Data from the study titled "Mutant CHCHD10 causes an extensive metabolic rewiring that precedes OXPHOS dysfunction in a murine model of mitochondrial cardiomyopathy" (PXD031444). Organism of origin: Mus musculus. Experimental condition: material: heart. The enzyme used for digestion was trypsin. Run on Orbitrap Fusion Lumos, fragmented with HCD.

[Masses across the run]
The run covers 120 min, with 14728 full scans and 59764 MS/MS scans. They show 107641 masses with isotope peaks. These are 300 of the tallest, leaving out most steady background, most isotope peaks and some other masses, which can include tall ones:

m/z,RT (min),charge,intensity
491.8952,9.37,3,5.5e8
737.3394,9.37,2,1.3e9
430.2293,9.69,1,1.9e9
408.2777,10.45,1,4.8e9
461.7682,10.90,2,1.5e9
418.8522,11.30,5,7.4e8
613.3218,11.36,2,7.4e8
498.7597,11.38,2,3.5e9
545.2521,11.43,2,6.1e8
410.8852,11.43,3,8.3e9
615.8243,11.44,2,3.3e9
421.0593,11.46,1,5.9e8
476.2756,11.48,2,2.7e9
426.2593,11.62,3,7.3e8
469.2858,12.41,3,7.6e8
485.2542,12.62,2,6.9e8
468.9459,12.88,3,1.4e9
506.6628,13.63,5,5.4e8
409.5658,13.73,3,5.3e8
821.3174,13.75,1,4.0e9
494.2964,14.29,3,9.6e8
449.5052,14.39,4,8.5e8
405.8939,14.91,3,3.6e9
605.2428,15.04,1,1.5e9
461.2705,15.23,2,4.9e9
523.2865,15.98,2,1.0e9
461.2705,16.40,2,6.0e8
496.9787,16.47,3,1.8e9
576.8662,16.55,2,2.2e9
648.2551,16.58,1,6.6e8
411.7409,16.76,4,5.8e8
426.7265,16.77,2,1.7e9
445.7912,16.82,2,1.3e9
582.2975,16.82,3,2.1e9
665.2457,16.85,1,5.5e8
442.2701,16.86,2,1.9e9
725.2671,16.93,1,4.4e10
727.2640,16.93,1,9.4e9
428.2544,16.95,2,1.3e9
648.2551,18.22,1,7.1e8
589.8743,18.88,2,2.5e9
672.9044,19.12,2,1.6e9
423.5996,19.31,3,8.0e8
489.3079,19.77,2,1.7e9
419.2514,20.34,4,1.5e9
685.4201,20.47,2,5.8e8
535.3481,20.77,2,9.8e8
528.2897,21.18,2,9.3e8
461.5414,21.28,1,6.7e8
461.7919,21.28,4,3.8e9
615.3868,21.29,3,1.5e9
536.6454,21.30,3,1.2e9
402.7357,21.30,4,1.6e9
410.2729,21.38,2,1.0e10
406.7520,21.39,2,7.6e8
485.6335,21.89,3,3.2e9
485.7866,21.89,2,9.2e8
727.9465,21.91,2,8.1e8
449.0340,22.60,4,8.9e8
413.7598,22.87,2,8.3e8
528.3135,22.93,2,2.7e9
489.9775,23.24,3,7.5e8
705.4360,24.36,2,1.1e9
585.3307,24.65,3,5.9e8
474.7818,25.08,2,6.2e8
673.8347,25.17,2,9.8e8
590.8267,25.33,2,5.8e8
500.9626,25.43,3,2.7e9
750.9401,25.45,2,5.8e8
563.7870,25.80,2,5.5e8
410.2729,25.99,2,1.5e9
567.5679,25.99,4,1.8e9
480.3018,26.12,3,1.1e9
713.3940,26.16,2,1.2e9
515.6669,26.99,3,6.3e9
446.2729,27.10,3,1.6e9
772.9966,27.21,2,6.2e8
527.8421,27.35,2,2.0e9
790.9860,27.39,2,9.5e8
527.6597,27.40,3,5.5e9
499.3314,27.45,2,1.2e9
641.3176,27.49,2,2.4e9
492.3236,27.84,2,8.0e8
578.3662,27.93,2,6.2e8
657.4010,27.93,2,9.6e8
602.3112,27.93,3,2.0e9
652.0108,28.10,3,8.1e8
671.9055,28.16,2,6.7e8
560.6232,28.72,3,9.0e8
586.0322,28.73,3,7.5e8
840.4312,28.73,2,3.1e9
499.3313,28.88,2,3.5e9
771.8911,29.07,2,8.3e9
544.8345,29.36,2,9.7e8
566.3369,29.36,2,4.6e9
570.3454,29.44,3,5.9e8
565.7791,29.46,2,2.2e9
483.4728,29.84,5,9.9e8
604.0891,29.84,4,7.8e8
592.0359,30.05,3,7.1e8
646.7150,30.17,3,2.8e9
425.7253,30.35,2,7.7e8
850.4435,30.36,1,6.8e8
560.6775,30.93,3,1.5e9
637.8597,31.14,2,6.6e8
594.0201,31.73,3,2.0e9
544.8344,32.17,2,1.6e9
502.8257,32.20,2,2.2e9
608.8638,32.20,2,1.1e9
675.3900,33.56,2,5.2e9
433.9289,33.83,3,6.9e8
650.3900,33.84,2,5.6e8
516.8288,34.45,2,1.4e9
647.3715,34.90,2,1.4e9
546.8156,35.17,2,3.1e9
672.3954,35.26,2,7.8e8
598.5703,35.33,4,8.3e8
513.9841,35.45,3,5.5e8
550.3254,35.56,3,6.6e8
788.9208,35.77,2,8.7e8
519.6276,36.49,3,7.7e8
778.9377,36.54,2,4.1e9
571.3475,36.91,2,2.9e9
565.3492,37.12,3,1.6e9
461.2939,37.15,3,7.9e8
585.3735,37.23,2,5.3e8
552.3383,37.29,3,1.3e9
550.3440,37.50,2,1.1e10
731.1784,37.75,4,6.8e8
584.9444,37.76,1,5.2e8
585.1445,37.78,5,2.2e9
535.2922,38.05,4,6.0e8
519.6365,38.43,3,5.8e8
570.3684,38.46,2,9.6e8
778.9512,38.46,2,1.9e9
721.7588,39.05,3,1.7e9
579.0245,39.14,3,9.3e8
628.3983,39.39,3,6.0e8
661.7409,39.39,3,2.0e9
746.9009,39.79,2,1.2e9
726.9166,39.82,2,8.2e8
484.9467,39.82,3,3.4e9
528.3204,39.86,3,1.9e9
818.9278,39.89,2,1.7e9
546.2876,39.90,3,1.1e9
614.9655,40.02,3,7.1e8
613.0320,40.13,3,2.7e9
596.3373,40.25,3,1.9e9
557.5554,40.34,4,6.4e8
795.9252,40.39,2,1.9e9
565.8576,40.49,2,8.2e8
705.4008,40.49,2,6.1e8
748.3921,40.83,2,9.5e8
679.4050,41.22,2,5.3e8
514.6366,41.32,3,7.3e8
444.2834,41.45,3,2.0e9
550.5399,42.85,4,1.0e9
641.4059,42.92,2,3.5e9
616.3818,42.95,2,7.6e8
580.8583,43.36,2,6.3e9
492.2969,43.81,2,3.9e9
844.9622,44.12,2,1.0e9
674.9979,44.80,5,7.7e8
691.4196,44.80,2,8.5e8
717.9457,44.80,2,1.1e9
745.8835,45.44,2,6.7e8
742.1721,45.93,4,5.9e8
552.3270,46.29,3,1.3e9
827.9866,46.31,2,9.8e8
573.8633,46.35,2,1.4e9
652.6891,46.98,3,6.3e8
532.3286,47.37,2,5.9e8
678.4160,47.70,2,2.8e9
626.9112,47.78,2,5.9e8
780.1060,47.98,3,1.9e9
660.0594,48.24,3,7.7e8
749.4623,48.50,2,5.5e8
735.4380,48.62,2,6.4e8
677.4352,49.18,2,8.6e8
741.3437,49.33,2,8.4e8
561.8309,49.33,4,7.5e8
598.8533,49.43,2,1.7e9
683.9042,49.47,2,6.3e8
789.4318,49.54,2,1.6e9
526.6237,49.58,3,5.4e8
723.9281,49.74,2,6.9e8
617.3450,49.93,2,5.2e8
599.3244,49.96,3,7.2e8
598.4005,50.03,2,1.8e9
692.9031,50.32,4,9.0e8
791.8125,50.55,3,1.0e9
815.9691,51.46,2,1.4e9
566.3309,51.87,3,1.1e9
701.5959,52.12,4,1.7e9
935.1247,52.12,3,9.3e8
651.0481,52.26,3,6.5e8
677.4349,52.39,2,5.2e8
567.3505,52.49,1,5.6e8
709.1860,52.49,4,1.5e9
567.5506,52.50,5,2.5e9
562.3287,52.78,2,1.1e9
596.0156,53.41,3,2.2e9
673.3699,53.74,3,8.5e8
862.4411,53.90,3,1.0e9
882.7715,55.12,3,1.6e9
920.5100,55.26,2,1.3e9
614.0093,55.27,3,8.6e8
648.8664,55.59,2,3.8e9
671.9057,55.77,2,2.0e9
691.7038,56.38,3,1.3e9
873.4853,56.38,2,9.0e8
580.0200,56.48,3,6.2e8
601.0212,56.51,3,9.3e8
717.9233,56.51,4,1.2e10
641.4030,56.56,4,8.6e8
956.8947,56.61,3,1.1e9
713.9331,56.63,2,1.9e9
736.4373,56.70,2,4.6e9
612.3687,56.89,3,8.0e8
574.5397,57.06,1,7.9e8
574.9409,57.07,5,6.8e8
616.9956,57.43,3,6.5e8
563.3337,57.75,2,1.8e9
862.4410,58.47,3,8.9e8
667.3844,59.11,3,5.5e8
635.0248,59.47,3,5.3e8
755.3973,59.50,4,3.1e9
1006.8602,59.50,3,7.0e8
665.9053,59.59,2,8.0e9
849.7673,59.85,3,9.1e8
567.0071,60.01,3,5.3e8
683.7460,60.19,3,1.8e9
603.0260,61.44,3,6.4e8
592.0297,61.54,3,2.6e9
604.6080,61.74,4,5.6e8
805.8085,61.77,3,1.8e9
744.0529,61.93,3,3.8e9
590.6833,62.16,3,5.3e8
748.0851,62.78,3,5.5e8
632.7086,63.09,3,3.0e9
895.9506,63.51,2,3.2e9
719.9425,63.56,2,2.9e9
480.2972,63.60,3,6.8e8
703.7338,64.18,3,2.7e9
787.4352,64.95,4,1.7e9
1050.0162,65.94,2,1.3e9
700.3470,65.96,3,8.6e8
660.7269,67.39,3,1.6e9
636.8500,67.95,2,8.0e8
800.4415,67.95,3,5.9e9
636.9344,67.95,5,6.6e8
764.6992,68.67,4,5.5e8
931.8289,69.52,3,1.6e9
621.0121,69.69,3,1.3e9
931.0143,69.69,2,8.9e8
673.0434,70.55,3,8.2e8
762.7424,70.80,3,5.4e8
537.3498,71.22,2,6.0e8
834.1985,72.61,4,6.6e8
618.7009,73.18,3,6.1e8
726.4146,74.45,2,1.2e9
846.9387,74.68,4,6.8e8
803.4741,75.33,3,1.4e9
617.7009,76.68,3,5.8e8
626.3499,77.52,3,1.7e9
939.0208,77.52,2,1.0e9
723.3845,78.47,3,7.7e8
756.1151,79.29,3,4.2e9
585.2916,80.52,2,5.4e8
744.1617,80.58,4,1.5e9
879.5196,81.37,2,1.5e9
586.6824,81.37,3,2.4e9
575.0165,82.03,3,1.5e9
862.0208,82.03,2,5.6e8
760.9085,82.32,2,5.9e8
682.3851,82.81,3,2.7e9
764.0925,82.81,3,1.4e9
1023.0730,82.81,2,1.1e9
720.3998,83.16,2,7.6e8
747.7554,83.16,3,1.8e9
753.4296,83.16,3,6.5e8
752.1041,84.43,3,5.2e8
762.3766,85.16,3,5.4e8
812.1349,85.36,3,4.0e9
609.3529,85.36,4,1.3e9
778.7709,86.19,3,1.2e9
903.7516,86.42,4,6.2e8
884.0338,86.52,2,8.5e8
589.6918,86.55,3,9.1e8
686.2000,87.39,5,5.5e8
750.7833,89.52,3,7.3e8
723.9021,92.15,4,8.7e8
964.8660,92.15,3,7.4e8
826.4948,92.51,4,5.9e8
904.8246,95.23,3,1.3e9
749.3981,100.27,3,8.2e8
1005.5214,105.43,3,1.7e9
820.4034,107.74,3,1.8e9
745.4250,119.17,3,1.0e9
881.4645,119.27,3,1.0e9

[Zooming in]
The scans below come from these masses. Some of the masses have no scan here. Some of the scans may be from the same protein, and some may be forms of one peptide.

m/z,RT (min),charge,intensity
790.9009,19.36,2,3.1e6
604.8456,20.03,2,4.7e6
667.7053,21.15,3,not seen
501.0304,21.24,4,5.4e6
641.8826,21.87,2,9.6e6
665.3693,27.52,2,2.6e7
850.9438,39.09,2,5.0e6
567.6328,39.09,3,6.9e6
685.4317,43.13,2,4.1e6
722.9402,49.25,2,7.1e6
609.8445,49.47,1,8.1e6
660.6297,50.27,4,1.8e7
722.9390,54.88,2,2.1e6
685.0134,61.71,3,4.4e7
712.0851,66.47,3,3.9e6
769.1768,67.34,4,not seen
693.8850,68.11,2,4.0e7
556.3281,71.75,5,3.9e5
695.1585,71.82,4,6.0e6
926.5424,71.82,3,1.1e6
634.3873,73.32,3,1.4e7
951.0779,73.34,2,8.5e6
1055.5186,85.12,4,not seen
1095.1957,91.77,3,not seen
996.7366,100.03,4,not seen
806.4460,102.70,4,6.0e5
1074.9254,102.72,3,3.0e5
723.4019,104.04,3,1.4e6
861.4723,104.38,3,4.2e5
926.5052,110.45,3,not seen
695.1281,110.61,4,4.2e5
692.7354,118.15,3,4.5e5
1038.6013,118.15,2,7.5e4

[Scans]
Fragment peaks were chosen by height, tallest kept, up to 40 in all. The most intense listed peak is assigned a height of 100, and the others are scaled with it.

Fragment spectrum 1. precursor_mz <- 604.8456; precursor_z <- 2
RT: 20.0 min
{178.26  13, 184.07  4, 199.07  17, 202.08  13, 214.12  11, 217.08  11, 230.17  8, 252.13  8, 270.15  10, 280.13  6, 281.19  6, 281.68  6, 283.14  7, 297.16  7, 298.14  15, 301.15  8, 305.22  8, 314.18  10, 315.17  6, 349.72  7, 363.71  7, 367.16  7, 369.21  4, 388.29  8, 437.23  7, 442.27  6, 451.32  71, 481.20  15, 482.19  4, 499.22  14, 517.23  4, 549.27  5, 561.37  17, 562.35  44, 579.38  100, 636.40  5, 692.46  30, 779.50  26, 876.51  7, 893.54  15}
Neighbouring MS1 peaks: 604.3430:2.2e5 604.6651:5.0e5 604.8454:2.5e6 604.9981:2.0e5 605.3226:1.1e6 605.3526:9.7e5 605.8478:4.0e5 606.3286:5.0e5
Likeliest peptide: ESVNSIQK(tmtpro) [very strong]
Peak identities: 579.38 y2 | 451.32 y1 | 562.35 y2-NH3 | 692.46 y3 | 779.50 y4 | 199.07 b2-H2O | 561.37 y2-H2O | 893.54 y5 | 298.14 b3-H2O | 499.22 b5-H2O | 202.08 internal-NS | 217.08 b2 | 214.12 internal-VN | 301.15 internal-SVN | 305.22 cleaved tag | 283.14 internal-SVN-H2O | 297.16 internal-NSI-H2O | 876.51 y5-NH3 | 315.17 internal-NSI | 184.07 internal-NS-H2O | 517.23 b5

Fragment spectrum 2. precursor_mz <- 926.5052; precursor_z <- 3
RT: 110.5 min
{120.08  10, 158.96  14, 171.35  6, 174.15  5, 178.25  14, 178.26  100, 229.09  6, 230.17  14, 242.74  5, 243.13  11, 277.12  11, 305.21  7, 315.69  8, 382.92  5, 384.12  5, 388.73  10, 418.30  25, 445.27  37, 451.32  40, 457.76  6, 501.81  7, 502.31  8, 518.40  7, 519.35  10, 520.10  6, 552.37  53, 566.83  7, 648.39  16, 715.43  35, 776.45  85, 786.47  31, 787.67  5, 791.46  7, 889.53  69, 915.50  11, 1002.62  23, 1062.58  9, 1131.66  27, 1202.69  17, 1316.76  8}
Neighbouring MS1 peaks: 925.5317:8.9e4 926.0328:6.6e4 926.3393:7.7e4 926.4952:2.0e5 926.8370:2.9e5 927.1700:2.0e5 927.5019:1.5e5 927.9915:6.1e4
Likeliest peptide: (tmtpro)-ITEQLIEAINNGDFEAYTK(tmtpro) [very strong]
Peak identities: 776.45 b4 | 889.53 b5 | 552.37 y2 | 451.32 y1 | 715.43 y3 | 786.47 y4 | 1131.66 b7 | 418.30 b1 | 1002.62 b6 | 1202.69 b8 | 648.39 b3 | 915.50 y5 | 243.13 internal-IE | 277.12 internal-FE | 120.08 F immonium | 519.35 b2 | 1062.58 y6 | 305.21 cleaved tag | 229.09 internal-NN

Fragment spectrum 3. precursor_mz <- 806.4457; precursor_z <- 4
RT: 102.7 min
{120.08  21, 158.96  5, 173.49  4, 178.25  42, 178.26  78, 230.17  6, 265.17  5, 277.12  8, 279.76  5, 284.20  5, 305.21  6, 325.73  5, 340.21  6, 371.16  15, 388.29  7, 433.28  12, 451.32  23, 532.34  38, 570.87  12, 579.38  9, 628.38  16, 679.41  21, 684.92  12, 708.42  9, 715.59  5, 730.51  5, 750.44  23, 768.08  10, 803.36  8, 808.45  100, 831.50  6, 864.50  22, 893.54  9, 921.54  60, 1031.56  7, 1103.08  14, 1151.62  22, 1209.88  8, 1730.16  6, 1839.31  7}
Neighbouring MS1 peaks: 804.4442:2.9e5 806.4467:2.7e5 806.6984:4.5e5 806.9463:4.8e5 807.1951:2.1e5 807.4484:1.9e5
Likeliest peptide: (tmtpro)-QVFEIPSGEGFLDMIDK(tmtpro)EQK(tmtpro) [very strong]
Peak identities: 808.45 b4 | 921.54 b5 | 532.34 b2 | 750.44 y7 2+ | 451.32 y1 | 864.50 y9 2+ | 1151.62 y15 2+ | 679.41 b3 | 120.08 F immonium | 628.38 y5 2+ | 371.16 internal-PSGE | 1103.08 y14 2+ | 570.87 y4 2+ | 433.28 b1 | 684.92 y6 2+ | 768.08 y15 3+ | 708.42 y3 | 579.38 y2 | 893.54 a5 | 277.12 internal-FE | 305.21 cleaved tag

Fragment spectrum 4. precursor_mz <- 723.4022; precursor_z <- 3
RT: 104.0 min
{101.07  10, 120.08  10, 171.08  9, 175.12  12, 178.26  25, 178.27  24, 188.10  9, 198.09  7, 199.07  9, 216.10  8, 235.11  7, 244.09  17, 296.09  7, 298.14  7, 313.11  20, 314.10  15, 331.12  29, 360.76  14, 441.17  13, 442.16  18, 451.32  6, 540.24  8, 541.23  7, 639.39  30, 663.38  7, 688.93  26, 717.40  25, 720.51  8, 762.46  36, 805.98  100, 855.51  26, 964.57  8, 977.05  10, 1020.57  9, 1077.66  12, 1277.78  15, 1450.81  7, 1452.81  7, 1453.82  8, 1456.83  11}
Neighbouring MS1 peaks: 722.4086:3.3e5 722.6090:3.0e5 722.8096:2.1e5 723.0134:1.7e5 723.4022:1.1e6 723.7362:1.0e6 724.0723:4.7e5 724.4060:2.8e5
Likeliest peptide: QSDQVSFVSLIEDLK(tmtpro)R [very strong]
Peak identities: 805.98 y11 2+ | 762.46 y10 2+ | 639.39 y8 2+ | 331.12 b3 | 688.93 y9 2+ | 855.51 y12 2+ | 717.40 precursor-H2O 3+ | 313.11 b3-H2O | 442.16 b4-NH3 | 244.09 internal-DQ | 314.10 b3-NH3 | 1277.78 y8 | 360.76 y3 2+ | 441.17 b4-H2O | 175.12 y1 | 1077.66 y6 | 101.07 a1 | 977.05 y14 2+ | 120.08 F immonium | 188.10 a2 | 1020.57 y15 2+ | 199.07 b2-NH3 | 964.57 y5 | 720.51 y3 | 216.10 b2 | 540.24 b5-H2O | 198.09 b2-H2O | 235.11 internal-SF | 541.23 b5-NH3

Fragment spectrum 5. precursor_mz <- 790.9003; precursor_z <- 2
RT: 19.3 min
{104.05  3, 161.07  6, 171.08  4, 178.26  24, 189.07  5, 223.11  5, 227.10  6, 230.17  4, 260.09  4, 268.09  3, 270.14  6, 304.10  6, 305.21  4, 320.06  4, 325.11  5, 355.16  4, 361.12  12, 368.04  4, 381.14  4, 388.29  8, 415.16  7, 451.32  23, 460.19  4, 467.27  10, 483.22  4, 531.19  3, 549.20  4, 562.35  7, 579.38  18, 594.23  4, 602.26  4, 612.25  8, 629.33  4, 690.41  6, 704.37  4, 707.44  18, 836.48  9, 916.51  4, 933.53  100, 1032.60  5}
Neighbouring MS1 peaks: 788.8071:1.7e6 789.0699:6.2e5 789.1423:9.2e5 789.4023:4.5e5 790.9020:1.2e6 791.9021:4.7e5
Likeliest peptide: GMGDSTVPEQQK(tmtpro) [very strong]
Peak identities: 933.53 y5 | 451.32 y1 | 707.44 y3 | 579.38 y2 | 361.12 b4 | 836.48 y4 | 562.35 y2-NH3 | 227.10 internal-PE | 690.41 y3-NH3 | 161.07 a2 | 304.10 internal-MGD | 1032.60 y6 | 189.07 b2 | 305.21 cleaved tag | 260.09 internal-GDS | 355.16 internal-PEQ | 916.51 y5-NH3 | 549.20 b6 | 483.22 internal-PEQQ | 531.19 b6-H2O | 104.05 M immonium

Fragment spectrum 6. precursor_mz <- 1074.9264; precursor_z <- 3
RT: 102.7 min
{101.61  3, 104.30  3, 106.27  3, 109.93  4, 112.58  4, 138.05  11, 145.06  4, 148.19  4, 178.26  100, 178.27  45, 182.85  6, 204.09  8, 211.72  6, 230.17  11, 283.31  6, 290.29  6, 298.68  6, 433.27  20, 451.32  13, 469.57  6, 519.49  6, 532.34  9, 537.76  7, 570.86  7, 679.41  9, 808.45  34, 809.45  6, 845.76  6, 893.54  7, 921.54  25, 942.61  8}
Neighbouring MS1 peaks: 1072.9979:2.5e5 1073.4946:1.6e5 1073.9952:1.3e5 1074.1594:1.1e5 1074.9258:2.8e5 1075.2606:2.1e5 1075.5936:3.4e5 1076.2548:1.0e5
Same neutral mass as scan 3, in a different charge state and at about the same time. Shared peaks include that scan's b1, b2, b3, b4, b5, y1 and y4 2+.
Likeliest peptide: (tmtpro)-QVFEIPSGEGFLDMIDK(tmtpro)EQK(tmtpro) [strong]
Peak identities: 808.45 b4 | 921.54 b5 | 433.27 b1 | 451.32 y1 | 532.34 b2 | 679.41 b3 | 570.86 y4 2+ | 893.54 a5

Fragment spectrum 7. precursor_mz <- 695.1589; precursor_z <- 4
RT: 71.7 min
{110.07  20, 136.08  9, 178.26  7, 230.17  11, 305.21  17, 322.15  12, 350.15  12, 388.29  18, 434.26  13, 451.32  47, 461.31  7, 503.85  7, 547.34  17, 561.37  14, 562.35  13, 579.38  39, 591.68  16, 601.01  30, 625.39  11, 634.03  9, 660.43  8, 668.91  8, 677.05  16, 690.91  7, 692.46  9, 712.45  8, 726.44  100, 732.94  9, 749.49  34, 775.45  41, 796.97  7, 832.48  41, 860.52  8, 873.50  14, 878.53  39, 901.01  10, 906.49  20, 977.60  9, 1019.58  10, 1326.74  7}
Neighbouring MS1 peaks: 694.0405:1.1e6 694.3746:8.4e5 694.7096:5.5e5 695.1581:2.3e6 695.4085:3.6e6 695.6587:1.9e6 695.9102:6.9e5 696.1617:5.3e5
Likeliest peptide: (tmtpro)-EIIDMIK(tmtpro)PDHVEGIQK(tmtpro) [very strong]
Peak identities: 726.44 b7 2+ | 451.32 y1 | 832.48 b9 2+ | 775.45 b4 | 579.38 y2 | 878.53 y5 | 749.49 y4 | 601.01 b10 3+ | 110.07 H immonium | 906.49 b5 | 547.34 b2 | 305.21 cleaved tag | 677.05 b12 3+ | 561.37 y2-H2O | 434.26 b1 | 562.35 y2-NH3 | 350.15 internal-PDH | 1019.58 b6 | 901.01 b10 2+ | 634.03 b11 3+ | 692.46 y3 | 977.60 y6 | 660.43 b3 | 860.52 y5-H2O | 690.91 precursor-NH3 4+ | 1326.74 y9

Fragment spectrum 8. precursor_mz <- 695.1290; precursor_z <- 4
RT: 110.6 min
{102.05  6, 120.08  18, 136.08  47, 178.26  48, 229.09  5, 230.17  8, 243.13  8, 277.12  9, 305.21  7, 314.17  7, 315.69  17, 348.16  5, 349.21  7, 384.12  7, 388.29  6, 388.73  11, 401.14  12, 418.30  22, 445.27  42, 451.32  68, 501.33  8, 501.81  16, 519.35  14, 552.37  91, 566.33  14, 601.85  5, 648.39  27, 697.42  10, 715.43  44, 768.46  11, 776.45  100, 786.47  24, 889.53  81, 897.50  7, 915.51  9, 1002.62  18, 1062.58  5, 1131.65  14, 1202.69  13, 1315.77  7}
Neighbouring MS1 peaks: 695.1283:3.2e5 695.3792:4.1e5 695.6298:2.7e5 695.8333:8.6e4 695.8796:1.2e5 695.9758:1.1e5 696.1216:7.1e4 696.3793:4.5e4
The same neutral mass as scan 2, in a different charge state and at about the same time. The peaks in common include that scan's b7, b8, y1, y2, y3, y4, y5 and y6.
Likeliest peptide: (tmtpro)-ITEQLIEAINNGDFEAYTK(tmtpro) [very strong]
Peak identities: 776.45 b4 | 552.37 y2 | 889.53 b5 | 451.32 y1 | 136.08 Y immonium | 715.43 y3 | 648.39 b3 | 786.47 y4 | 418.30 b1 | 1002.62 b6 | 120.08 F immonium | 519.35 b2 | 1131.65 b7 | 1202.69 b8 | 401.14 internal-NNGD | 768.46 y4-H2O | 697.42 y3-H2O | 277.12 internal-FE | 915.51 y5 | 501.33 b2-H2O | 243.13 internal-IE | 305.21 cleaved tag | 314.17 internal-IEA | 349.21 y3-H2O 2+ | 1315.77 b9 | 897.50 y5-H2O | 102.05 E immonium | 229.09 internal-NN | 348.16 internal-FEA | 1062.58 y6

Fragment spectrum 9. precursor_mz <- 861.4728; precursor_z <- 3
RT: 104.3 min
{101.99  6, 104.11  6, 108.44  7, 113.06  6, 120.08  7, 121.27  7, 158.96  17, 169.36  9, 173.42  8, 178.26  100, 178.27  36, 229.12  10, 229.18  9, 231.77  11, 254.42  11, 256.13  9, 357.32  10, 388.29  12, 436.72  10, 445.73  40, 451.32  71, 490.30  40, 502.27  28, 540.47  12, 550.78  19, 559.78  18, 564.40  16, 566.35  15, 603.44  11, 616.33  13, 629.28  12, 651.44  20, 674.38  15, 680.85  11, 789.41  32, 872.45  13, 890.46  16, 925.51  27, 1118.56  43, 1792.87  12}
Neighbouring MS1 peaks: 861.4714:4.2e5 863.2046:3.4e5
Likeliest peptide: (tmtpro)-ANPSDTLDIEALLNC(cam)SIK(tmtpro) [very strong]
Peak identities: 451.32 y1 | 1118.56 b8 | 490.30 b2 | 789.41 b5 | 925.51 y5 | 651.44 y3 | 890.46 b6 | 564.40 y2 | 674.38 b4 | 872.45 b6-H2O | 629.28 internal-PSDTLD

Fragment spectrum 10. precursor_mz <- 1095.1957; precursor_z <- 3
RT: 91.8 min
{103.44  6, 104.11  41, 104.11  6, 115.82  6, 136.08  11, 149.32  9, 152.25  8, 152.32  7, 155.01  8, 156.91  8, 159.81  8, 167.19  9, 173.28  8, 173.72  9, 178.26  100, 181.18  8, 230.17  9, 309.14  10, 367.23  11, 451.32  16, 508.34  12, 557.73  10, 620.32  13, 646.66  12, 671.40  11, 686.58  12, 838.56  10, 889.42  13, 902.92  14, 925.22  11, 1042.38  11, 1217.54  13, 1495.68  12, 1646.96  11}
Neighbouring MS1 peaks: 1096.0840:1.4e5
Likeliest peptide: (tmtpro)-Q(deam)ADGPDMQSLFTQYFQSM(ox)TDYGK(tmtpro) [moderate]; alternatively (tmtpro)-Q(deam)ADGPDM(ox)QSLFTQYFQSMTDYGK(tmtpro) [very weak]
Peak identities, assuming the first: 451.32 y1 | 620.32 b3 | 1217.54 b9-H2O | 889.42 b6 | 508.34 y2 | 136.08 Y immonium | 671.40 y3

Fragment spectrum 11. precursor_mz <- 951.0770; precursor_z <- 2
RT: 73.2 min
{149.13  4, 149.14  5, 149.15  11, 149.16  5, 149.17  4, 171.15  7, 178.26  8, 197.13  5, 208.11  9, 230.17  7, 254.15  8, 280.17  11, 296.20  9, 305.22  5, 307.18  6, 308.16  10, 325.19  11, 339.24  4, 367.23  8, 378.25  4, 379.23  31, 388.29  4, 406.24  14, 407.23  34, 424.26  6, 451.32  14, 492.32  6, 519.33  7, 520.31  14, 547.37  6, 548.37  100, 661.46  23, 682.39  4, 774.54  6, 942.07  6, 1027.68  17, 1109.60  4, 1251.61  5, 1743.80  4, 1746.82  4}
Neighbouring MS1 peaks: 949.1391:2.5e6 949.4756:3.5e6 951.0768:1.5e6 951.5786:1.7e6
Likeliest peptide: QPVVIYSSPGVILPK(tmtpro) [very strong]
Peak identities: 548.37 y2 | 407.23 b4-NH3 | 661.46 y3 | 1027.68 y7 | 520.31 b5-NH3 | 451.32 y1 | 406.24 b4-H2O | 325.19 b3 | 308.16 b3-NH3 | 208.11 b2-H2O | 296.20 internal-PVV | 367.23 internal-PGVI | 254.15 internal-PGV | 519.33 b5-H2O | 307.18 b3-H2O | 774.54 y4 | 942.07 precursor-H2O 2+ | 424.26 b4 | 305.22 cleaved tag | 197.13 internal-PV | 682.39 b6-H2O | 1109.60 b11-H2O

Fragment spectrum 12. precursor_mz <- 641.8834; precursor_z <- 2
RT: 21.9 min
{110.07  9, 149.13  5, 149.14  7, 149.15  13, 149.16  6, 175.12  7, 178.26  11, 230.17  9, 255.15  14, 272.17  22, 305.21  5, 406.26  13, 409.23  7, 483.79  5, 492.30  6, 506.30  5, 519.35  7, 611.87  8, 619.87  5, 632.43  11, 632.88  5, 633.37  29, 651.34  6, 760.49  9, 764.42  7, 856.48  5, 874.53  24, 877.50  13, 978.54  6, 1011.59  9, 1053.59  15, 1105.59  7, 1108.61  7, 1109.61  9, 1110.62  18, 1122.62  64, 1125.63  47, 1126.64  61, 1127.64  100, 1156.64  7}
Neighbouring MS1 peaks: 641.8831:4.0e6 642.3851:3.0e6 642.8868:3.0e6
Likeliest peptide: (tmtpro)-TLLQNHPR [very strong]
Peak identities: 633.37 precursor-NH3 2+ | 874.53 b5 | 272.17 y2 | 255.15 y2-NH3 | 406.26 b1 | 877.50 y7 | 632.43 b3 | 110.07 H immonium | 1011.59 b6 | 760.49 b4 | 764.42 y6 | 409.23 y3 | 519.35 b2 | 175.12 y1 | 651.34 y5 | 632.88 precursor-H2O 2+ | 305.21 cleaved tag | 506.30 b6 2+

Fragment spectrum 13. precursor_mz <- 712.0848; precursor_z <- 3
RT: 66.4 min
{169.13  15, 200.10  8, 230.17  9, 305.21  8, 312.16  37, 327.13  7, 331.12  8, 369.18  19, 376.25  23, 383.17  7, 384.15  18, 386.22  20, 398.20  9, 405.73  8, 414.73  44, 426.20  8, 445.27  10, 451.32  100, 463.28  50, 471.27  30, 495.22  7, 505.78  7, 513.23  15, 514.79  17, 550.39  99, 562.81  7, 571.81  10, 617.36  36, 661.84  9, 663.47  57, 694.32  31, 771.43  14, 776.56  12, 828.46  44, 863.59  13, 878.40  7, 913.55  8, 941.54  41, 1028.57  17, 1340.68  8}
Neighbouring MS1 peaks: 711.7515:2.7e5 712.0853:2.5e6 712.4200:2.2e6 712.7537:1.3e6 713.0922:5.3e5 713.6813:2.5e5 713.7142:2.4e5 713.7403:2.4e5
Likeliest peptide: (tmtpro)-ASPGPGGLSGGESLLVK(tmtpro) [very strong]
Peak identities: 451.32 y1 | 550.39 y2 | 663.47 y3 | 463.28 b2 | 828.46 b7 | 941.54 b8 | 617.36 b4 | 376.25 b1 | 1028.57 b9 | 771.43 b6 | 863.59 y5 | 776.56 y4 | 445.27 b2-H2O | 305.21 cleaved tag | 1340.68 b13-H2O | 331.12 internal-SGGE | 913.55 a8

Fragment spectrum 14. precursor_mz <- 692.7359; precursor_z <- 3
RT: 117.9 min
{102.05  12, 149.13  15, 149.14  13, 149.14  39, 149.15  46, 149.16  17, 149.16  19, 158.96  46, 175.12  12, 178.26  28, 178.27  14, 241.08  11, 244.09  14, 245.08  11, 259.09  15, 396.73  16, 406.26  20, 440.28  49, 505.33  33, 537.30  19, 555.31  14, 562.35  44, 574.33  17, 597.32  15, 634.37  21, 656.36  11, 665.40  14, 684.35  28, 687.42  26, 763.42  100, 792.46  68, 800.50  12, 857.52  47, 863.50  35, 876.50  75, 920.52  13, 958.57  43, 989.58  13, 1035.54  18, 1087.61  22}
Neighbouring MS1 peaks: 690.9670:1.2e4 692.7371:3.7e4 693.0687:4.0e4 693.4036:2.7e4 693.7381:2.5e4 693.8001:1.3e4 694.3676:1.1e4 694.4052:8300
Likeliest peptide: (tmtpro)-TVEELLETGLIQVATR [very strong]
Peak identities: 763.42 b4 | 876.50 b5 | 857.52 y8 | 958.57 y9 | 505.33 b2 | 687.42 y6 | 1087.61 y10 | 634.37 b3 | 406.26 b1 | 574.33 y5 | 259.09 internal-EE | 989.58 b6 | 175.12 y1 | 102.05 E immonium | 800.50 y7 | 241.08 internal-EE-H2O

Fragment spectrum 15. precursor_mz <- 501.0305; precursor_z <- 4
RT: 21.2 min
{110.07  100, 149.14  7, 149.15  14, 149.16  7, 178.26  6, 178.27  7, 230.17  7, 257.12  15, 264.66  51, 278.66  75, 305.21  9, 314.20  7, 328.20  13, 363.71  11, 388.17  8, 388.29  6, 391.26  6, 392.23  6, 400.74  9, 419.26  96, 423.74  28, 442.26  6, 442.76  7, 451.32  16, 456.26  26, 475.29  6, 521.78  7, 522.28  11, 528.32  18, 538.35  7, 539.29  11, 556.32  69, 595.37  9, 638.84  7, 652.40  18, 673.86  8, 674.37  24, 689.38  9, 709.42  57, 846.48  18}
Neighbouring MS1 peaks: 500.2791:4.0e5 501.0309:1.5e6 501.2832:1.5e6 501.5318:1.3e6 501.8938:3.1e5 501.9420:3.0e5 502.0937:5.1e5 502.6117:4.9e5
Likeliest peptide: (tmtpro)-NHVAGQMLHGGGSK(tmtpro) [very strong]
Peak identities: 110.07 H immonium | 419.26 b1 | 278.66 b2 2+ | 556.32 b2 | 709.42 y5 | 423.74 y6 2+ | 456.26 b6 2+ | 846.48 y6 | 528.32 a2 | 652.40 y4 | 451.32 y1 | 257.12 internal-AGQ | 328.20 b3 2+ | 539.29 b2-NH3 | 363.71 b4 2+ | 595.37 y3 | 305.21 cleaved tag | 388.17 internal-AGQM | 673.86 y11 2+ | 521.78 b7 2+ | 538.35 y2 | 392.23 b5 2+ | 391.26 a1

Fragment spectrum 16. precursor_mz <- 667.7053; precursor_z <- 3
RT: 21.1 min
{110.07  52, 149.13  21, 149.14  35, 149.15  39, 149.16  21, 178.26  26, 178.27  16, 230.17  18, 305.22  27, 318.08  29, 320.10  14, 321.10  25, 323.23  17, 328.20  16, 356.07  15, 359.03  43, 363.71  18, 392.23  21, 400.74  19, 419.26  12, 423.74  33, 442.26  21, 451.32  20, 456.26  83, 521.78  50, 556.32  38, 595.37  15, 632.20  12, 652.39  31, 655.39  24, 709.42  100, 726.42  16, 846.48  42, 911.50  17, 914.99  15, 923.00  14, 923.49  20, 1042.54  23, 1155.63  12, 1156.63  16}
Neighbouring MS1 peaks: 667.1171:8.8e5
Same neutral mass as scan 15, at another charge and at about the same time. Shared peaks include scan 15's b6 2+, b7 2+, y1, y3, y4, y5, y6 and y6 2+.
Likeliest peptide: (tmtpro)-NHVAGQMLHGGGSK(tmtpro) [very strong]
Peak identities: 709.42 y5 | 456.26 b6 2+ | 110.07 H immonium | 521.78 b7 2+ | 846.48 y6 | 556.32 b2 | 423.74 y6 2+ | 652.39 y4 | 305.22 cleaved tag | 655.39 b3 | 1042.54 b7 | 392.23 b5 2+ | 451.32 y1 | 363.71 b4 2+ | 911.50 b6 | 328.20 b3 2+ | 726.42 b4 | 1156.63 b8 isotope | 595.37 y3 | 1155.63 b8 | 419.26 b1

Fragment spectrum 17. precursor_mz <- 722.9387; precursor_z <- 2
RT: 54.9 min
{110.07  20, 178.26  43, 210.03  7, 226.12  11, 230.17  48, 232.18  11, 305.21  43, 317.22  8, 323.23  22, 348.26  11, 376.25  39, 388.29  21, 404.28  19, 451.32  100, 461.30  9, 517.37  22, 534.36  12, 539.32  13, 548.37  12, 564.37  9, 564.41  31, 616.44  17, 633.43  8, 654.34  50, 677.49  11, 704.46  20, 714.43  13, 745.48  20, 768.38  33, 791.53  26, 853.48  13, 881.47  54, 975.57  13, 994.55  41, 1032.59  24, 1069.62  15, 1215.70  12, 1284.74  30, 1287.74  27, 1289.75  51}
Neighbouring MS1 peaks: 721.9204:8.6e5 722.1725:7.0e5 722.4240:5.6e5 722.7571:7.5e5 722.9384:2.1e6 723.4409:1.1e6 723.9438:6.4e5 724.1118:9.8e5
Likeliest peptide: (tmtpro)-AYN(deam)NLIK(tmtpro) [very strong]
Peak identities: 451.32 y1 | 881.47 b5 | 654.34 b3 | 305.21 cleaved tag | 994.55 b6 | 376.25 b1 | 768.38 b4 | 564.41 y2 | 791.53 y4 | 1069.62 y6 | 853.48 a5 | 539.32 b2 | 714.43 precursor-NH3 2+ | 677.49 y3 | 348.26 a1

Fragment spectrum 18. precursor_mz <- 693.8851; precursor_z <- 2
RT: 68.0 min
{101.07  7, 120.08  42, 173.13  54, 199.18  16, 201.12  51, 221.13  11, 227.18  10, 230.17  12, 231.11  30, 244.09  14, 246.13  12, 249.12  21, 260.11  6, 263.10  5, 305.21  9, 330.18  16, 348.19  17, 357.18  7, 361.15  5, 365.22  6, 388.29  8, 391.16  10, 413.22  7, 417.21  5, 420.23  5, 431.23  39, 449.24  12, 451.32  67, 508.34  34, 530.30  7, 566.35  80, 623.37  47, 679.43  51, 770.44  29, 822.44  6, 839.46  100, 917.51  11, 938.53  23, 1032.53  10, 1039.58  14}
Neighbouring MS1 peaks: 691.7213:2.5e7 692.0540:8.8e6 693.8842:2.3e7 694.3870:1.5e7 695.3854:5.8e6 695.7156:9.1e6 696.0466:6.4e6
Likeliest peptide: SIFTVC(cam)LDK(tmtpro) [very strong]
Peak identities: 839.46 y4 | 566.35 y2 | 451.32 y1 | 173.13 a2 | 679.43 y3 | 201.12 b2 | 120.08 F immonium | 431.23 b4-H2O | 231.11 internal-FT-H2O | 938.53 y5 | 249.12 internal-FT | 348.19 b3 | 330.18 b3-H2O | 1039.58 y6 | 449.24 b4 | 221.13 internal-FT-CO | 305.21 cleaved tag | 530.30 b5-H2O | 260.11 internal-VC(cam) | 822.44 y4-NH3 | 420.23 y4 2+ | 361.15 internal-TVC(cam)

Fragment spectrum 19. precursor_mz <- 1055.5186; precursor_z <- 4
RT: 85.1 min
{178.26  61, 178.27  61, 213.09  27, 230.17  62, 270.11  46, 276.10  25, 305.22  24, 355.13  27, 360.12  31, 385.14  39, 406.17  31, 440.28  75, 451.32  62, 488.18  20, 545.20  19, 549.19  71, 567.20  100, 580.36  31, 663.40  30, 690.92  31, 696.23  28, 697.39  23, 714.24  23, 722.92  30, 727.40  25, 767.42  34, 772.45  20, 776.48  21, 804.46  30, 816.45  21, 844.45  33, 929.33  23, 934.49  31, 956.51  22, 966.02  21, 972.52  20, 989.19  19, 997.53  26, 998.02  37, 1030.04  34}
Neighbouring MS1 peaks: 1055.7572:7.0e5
Likeliest peptide: (tmtpro)-QADGPDM(ox)QSLFTQYFQSMTDYGK(tmtpro)DLM(ox)EK(tmtpro) [weak]; alternatively (tmtpro)-QADGPDMQSLFTQYFQSM(ox)TDYGK(tmtpro)DLM(ox)EK(tmtpro) [very weak]
Peak identities, assuming the first: 451.32 y1 | 690.92 y7-CH4SO 2+ | 580.36 y2 | 722.92 y7 2+ | 804.46 y8 2+ | 663.40 y3-CH4SO | 727.40 y3 | 305.22 cleaved tag | 776.48 y4-CH4SO | 772.45 y8-CH4SO 2+

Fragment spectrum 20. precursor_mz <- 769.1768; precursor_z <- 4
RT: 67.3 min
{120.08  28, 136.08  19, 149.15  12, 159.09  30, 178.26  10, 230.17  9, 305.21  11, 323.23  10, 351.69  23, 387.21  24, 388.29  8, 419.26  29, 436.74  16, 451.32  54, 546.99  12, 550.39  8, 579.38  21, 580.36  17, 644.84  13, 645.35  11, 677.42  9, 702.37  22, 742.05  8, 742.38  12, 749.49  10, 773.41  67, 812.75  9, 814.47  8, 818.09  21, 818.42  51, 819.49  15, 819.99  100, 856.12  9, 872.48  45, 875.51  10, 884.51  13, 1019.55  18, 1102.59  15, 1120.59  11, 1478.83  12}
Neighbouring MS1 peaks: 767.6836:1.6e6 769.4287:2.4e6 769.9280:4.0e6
Likeliest peptide: (tmtpro)-NPEGAVFTWEPSTGK(tmtpro)DAVQK(tmtpro) [very strong]
Peak identities: 819.99 y10 2+ | 773.41 b5 | 451.32 y1 | 872.48 b6 | 159.09 W immonium | 419.26 b1 | 120.08 F immonium | 702.37 b4 | 579.38 y2 | 1019.55 b7 | 1102.59 b8-H2O | 884.51 y11 2+ | 546.99 y10 3+ | 645.35 b3 | 305.21 cleaved tag | 1120.59 b8 | 875.51 y11-H2O 2+ | 749.49 y4 | 677.42 y7 2+

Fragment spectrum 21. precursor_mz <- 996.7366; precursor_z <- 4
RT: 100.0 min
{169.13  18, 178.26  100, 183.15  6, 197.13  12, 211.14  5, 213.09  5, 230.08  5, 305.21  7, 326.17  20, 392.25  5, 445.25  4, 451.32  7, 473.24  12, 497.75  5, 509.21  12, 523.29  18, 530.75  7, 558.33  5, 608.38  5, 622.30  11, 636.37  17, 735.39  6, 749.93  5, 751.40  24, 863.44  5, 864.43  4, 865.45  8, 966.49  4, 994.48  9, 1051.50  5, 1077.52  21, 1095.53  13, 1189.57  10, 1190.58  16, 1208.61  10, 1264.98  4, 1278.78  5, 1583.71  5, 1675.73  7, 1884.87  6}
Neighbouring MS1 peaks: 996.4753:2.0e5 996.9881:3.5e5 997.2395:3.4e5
Likeliest peptide: (tmtpro)-SMIDNETLPVEFLGGQPLC(cam)M(ox)NQYYQILSSC(cam)R [strong]
Peak identities: 751.40 b4 | 1077.52 b7-H2O | 326.17 internal-PVE | 523.29 b2 | 636.37 b3 | 1095.53 b7 | 509.21 y4 | 473.24 internal-PVEF | 622.30 y5 | 1189.57 y9 | 1208.61 b8 | 994.48 b6 | 865.45 b5 | 305.21 cleaved tag | 735.39 y6 | 1884.87 y15-CH4SO | 392.25 b1 | 863.44 y7 | 608.38 a3 | 966.49 a6

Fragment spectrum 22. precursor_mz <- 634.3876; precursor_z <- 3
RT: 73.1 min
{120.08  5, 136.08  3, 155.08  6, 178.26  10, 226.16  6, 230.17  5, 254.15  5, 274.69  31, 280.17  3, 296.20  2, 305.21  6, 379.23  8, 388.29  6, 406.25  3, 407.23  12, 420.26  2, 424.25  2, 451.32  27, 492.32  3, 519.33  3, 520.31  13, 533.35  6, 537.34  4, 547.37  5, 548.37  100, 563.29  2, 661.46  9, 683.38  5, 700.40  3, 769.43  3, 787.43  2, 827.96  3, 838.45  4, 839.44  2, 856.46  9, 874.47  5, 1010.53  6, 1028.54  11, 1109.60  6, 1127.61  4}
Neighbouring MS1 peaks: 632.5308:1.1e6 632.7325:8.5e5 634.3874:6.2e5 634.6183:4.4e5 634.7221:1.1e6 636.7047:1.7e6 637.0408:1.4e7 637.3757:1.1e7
Same neutral mass as scan 11, in a different charge state and at about the same time. Recurring here: that scan's b4, y1, y2 and y3.
Likeliest peptide: QPVVIYSSPGVILPK(tmtpro) [very strong]
Peak identities: 548.37 y2 | 274.69 y2 2+ | 451.32 y1 | 520.31 b5-NH3 | 407.23 b4-NH3 | 1028.54 b10 | 856.46 b8-H2O | 661.46 y3 | 1010.53 b10-H2O | 305.21 cleaved tag | 1109.60 b11-H2O | 155.08 internal-PG | 874.47 b8 | 683.38 b6-NH3 | 254.15 internal-PGV | 1127.61 b11 | 537.34 b5 | 700.40 b6 | 519.33 b5-H2O | 406.25 b4-H2O | 136.08 Y immonium | 769.43 b7-H2O | 296.20 internal-PVV | 424.25 b4 | 787.43 b7

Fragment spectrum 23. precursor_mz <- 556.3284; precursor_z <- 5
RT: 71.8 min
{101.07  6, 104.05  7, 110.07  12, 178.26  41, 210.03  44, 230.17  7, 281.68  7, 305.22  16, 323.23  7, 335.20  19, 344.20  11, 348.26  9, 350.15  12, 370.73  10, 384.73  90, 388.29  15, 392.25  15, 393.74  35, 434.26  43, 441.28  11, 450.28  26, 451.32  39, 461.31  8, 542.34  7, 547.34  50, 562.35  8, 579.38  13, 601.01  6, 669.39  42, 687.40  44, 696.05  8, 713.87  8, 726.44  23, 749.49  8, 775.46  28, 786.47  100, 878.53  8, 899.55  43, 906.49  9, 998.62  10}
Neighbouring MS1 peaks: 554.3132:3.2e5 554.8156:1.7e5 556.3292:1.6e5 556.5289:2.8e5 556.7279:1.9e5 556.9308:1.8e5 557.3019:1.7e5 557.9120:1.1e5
Same neutral mass as scan 7, in a different charge state and at about the same time. Shared peaks include scan 7's b4, b5, b7 2+, b10 3+, y1, y2, y4 and y5.
Likeliest peptide: (tmtpro)-EIIDMIK(tmtpro)PDHVEGIQK(tmtpro) [very strong]
Peak identities: 547.34 b2 | 434.26 b1 | 451.32 y1 | 775.46 b4 | 726.44 b7 2+ | 305.22 cleaved tag | 579.38 y2 | 350.15 internal-PDH | 110.07 H immonium | 906.49 b5 | 749.49 y4 | 562.35 y2-NH3 | 878.53 y5 | 696.05 b13 3+ | 104.05 M immonium | 281.68 y2-NH3 2+ | 601.01 b10 3+ | 101.07 Q immonium

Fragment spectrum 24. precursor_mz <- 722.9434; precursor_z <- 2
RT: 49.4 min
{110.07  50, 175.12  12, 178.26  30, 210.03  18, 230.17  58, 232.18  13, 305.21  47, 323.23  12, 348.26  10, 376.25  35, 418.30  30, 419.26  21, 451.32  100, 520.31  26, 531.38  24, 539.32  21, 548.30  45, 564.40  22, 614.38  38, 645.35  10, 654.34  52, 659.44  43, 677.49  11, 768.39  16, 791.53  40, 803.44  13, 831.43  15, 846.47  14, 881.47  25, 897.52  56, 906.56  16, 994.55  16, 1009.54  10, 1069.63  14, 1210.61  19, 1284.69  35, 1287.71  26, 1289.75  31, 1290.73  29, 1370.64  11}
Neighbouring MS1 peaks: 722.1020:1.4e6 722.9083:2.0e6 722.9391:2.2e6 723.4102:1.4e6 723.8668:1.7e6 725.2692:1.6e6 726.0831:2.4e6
The same precursor as scan 17, but 5 min earlier. The peaks in common include scan 17's b4, b5, b6, y1, y2, y3, y4 and y6.
Likeliest peptide: (tmtpro)-AYN(deam)NLIK(tmtpro) [strong]
Peak identities: 451.32 y1 | 654.34 b3 | 305.21 cleaved tag | 791.53 y4 | 376.25 b1 | 881.47 b5 | 564.40 y2 | 539.32 b2 | 768.39 b4 | 906.56 y5 | 994.55 b6 | 1069.63 y6 | 677.49 y3 | 348.26 a1

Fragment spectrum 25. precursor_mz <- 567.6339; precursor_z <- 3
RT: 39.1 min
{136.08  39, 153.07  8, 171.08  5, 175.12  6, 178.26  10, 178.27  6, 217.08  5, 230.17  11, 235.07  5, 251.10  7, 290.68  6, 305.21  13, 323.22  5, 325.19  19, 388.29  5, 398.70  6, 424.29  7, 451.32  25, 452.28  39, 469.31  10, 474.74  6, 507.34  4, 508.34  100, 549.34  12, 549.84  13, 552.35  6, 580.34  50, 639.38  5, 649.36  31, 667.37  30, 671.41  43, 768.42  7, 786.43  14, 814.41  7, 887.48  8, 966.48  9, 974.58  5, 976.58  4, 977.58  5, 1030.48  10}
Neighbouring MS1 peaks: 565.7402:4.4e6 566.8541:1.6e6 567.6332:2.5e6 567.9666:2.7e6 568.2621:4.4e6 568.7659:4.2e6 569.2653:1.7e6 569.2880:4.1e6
Likeliest peptide: (tmtpro)-FQSM(ox)TDYGK(tmtpro) [very strong]
Peak identities: 508.34 y2 | 580.34 b2 | 671.41 y3 | 136.08 Y immonium | 452.28 b1 | 649.36 b3-H2O | 667.37 b3 | 451.32 y1 | 786.43 y4 | 305.21 cleaved tag | 1030.48 b6 | 966.48 b6-CH4SO | 887.48 y5 | 424.29 a1 | 768.42 y4-H2O | 814.41 b4 | 552.35 a2 | 217.08 internal-TD | 235.07 internal-SM(ox) | 639.38 a3

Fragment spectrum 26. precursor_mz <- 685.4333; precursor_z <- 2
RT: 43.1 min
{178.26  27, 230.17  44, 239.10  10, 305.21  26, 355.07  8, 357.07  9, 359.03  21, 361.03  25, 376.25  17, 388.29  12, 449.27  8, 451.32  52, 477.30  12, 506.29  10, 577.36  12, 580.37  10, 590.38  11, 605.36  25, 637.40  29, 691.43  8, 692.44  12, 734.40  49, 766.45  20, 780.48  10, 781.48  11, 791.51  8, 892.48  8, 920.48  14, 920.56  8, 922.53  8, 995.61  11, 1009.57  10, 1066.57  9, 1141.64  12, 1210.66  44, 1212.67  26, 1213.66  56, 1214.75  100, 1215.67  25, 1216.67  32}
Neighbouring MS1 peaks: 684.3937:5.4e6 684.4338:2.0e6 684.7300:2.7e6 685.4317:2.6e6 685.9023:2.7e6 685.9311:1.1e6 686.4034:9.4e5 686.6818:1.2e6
Likeliest peptide: (tmtpro)-ATLTVEK(tmtpro) [strong]
Peak identities: 451.32 y1 | 305.21 cleaved tag | 376.25 b1 | 477.30 b2 | 590.38 b3 | 780.48 y4 | 580.37 y2 | 691.43 b4
Probably co-isolated: (tmtpro)-GSGVEWK(tmtpro), charge 2, m/z 685.90; its peaks: 449.27 b2 | 506.29 b3 | 605.36 b4 | 637.40 y2 | 734.40 b5 | 766.45 y3 | 920.48 b6 | 922.53 y5 | 1009.57 y6

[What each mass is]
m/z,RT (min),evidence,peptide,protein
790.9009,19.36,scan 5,GMGDSTVPEQQK(tmtpro),Crat
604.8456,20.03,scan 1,ESVNSIQK(tmtpro),Crat
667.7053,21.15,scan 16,(tmtpro)-NHVAGQMLHGGGSK(tmtpro),Crat
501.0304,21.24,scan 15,(tmtpro)-NHVAGQMLHGGGSK(tmtpro),Crat
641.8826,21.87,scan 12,(tmtpro)-TLLQNHPR,Crat
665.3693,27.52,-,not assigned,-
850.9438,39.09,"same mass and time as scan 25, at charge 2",(tmtpro)-FQSM(ox)TDYGK(tmtpro),Apoa2
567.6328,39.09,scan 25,(tmtpro)-FQSM(ox)TDYGK(tmtpro),Apoa2
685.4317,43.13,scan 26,(tmtpro)-ATLTVEK(tmtpro),a variant or close relative of Ig-like domain-containing protein (Q9DCD9)
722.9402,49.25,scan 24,(tmtpro)-AYN(deam)NLIK(tmtpro),Crat
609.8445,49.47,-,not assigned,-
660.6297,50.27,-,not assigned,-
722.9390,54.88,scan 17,(tmtpro)-AYN(deam)NLIK(tmtpro),Crat
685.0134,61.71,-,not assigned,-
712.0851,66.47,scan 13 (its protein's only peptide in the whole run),(tmtpro)-ASPGPGGLSGGESLLVK(tmtpro),Strn4 (rests on one peptide)
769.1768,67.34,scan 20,(tmtpro)-NPEGAVFTWEPSTGK(tmtpro)DAVQK(tmtpro),Ig-like domain-containing protein (Q9DCD9)
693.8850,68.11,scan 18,SIFTVC(cam)LDK(tmtpro),Crat
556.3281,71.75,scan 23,(tmtpro)-EIIDMIK(tmtpro)PDHVEGIQK(tmtpro),Ktn1
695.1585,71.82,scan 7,(tmtpro)-EIIDMIK(tmtpro)PDHVEGIQK(tmtpro),Ktn1
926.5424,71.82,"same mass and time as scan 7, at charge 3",(tmtpro)-EIIDMIK(tmtpro)PDHVEGIQK(tmtpro),Ktn1
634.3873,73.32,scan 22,QPVVIYSSPGVILPK(tmtpro),Crat
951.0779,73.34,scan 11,QPVVIYSSPGVILPK(tmtpro),Crat
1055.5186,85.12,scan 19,(tmtpro)-QADGPDM(ox)QSLFTQYFQSMTDYGK(tmtpro)DLM(ox)EK(tmtpro) (only a guess),"Apoa2, if the peptide is right"
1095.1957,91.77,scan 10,(tmtpro)-Q(deam)ADGPDMQSLFTQYFQSM(ox)TDYGK(tmtpro) (site uncertain),Apoa2
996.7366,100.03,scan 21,(tmtpro)-SMIDNETLPVEFLGGQPLC(cam)M(ox)NQYYQILSSC(cam)R,Crat
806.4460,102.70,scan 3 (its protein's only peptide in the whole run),(tmtpro)-QVFEIPSGEGFLDMIDK(tmtpro)EQK(tmtpro),Pdcl (rests on one peptide)
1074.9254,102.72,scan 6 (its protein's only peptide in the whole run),(tmtpro)-QVFEIPSGEGFLDMIDK(tmtpro)EQK(tmtpro),Pdcl (rests on one peptide)
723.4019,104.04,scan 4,QSDQVSFVSLIEDLK(tmtpro)R,Ktn1
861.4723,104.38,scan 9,(tmtpro)-ANPSDTLDIEALLNC(cam)SIK(tmtpro),Akap6
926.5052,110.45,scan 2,(tmtpro)-ITEQLIEAINNGDFEAYTK(tmtpro),Camk2g
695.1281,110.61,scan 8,(tmtpro)-ITEQLIEAINNGDFEAYTK(tmtpro),Camk2g
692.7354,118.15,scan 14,(tmtpro)-TVEELLETGLIQVATR,Ktn1
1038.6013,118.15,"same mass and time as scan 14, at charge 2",(tmtpro)-TVEELLETGLIQVATR,Ktn1

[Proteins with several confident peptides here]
- Scans 1, 5, 11, 12, 15, 16, 17, 18, 21, 22 and 24: 8 peptides of Carnitine O-acetyltransferase (Crat, P47934). These scans cover residues 112-126, 151-181, 262-268, 274-290, 302-315, 481-492 and 616-623 of its 626 residues.
- Scans 4, 7, 14 and 23: 3 peptides of Kinectin (Ktn1, Q61595). These scans cover residues 253-268, 749-764 and 789-804 of its 1327 residues.
- Scans 10 and 25: 2 peptides of Apolipoprotein A-II (Apoa2, P09813). These scans cover residues 24-46 of its 102 residues. Scan 19 may belong here too.
- Scans 20 and 26: 2 peptides of Ig-like domain-containing protein (Q9DCD9) or of its close relatives.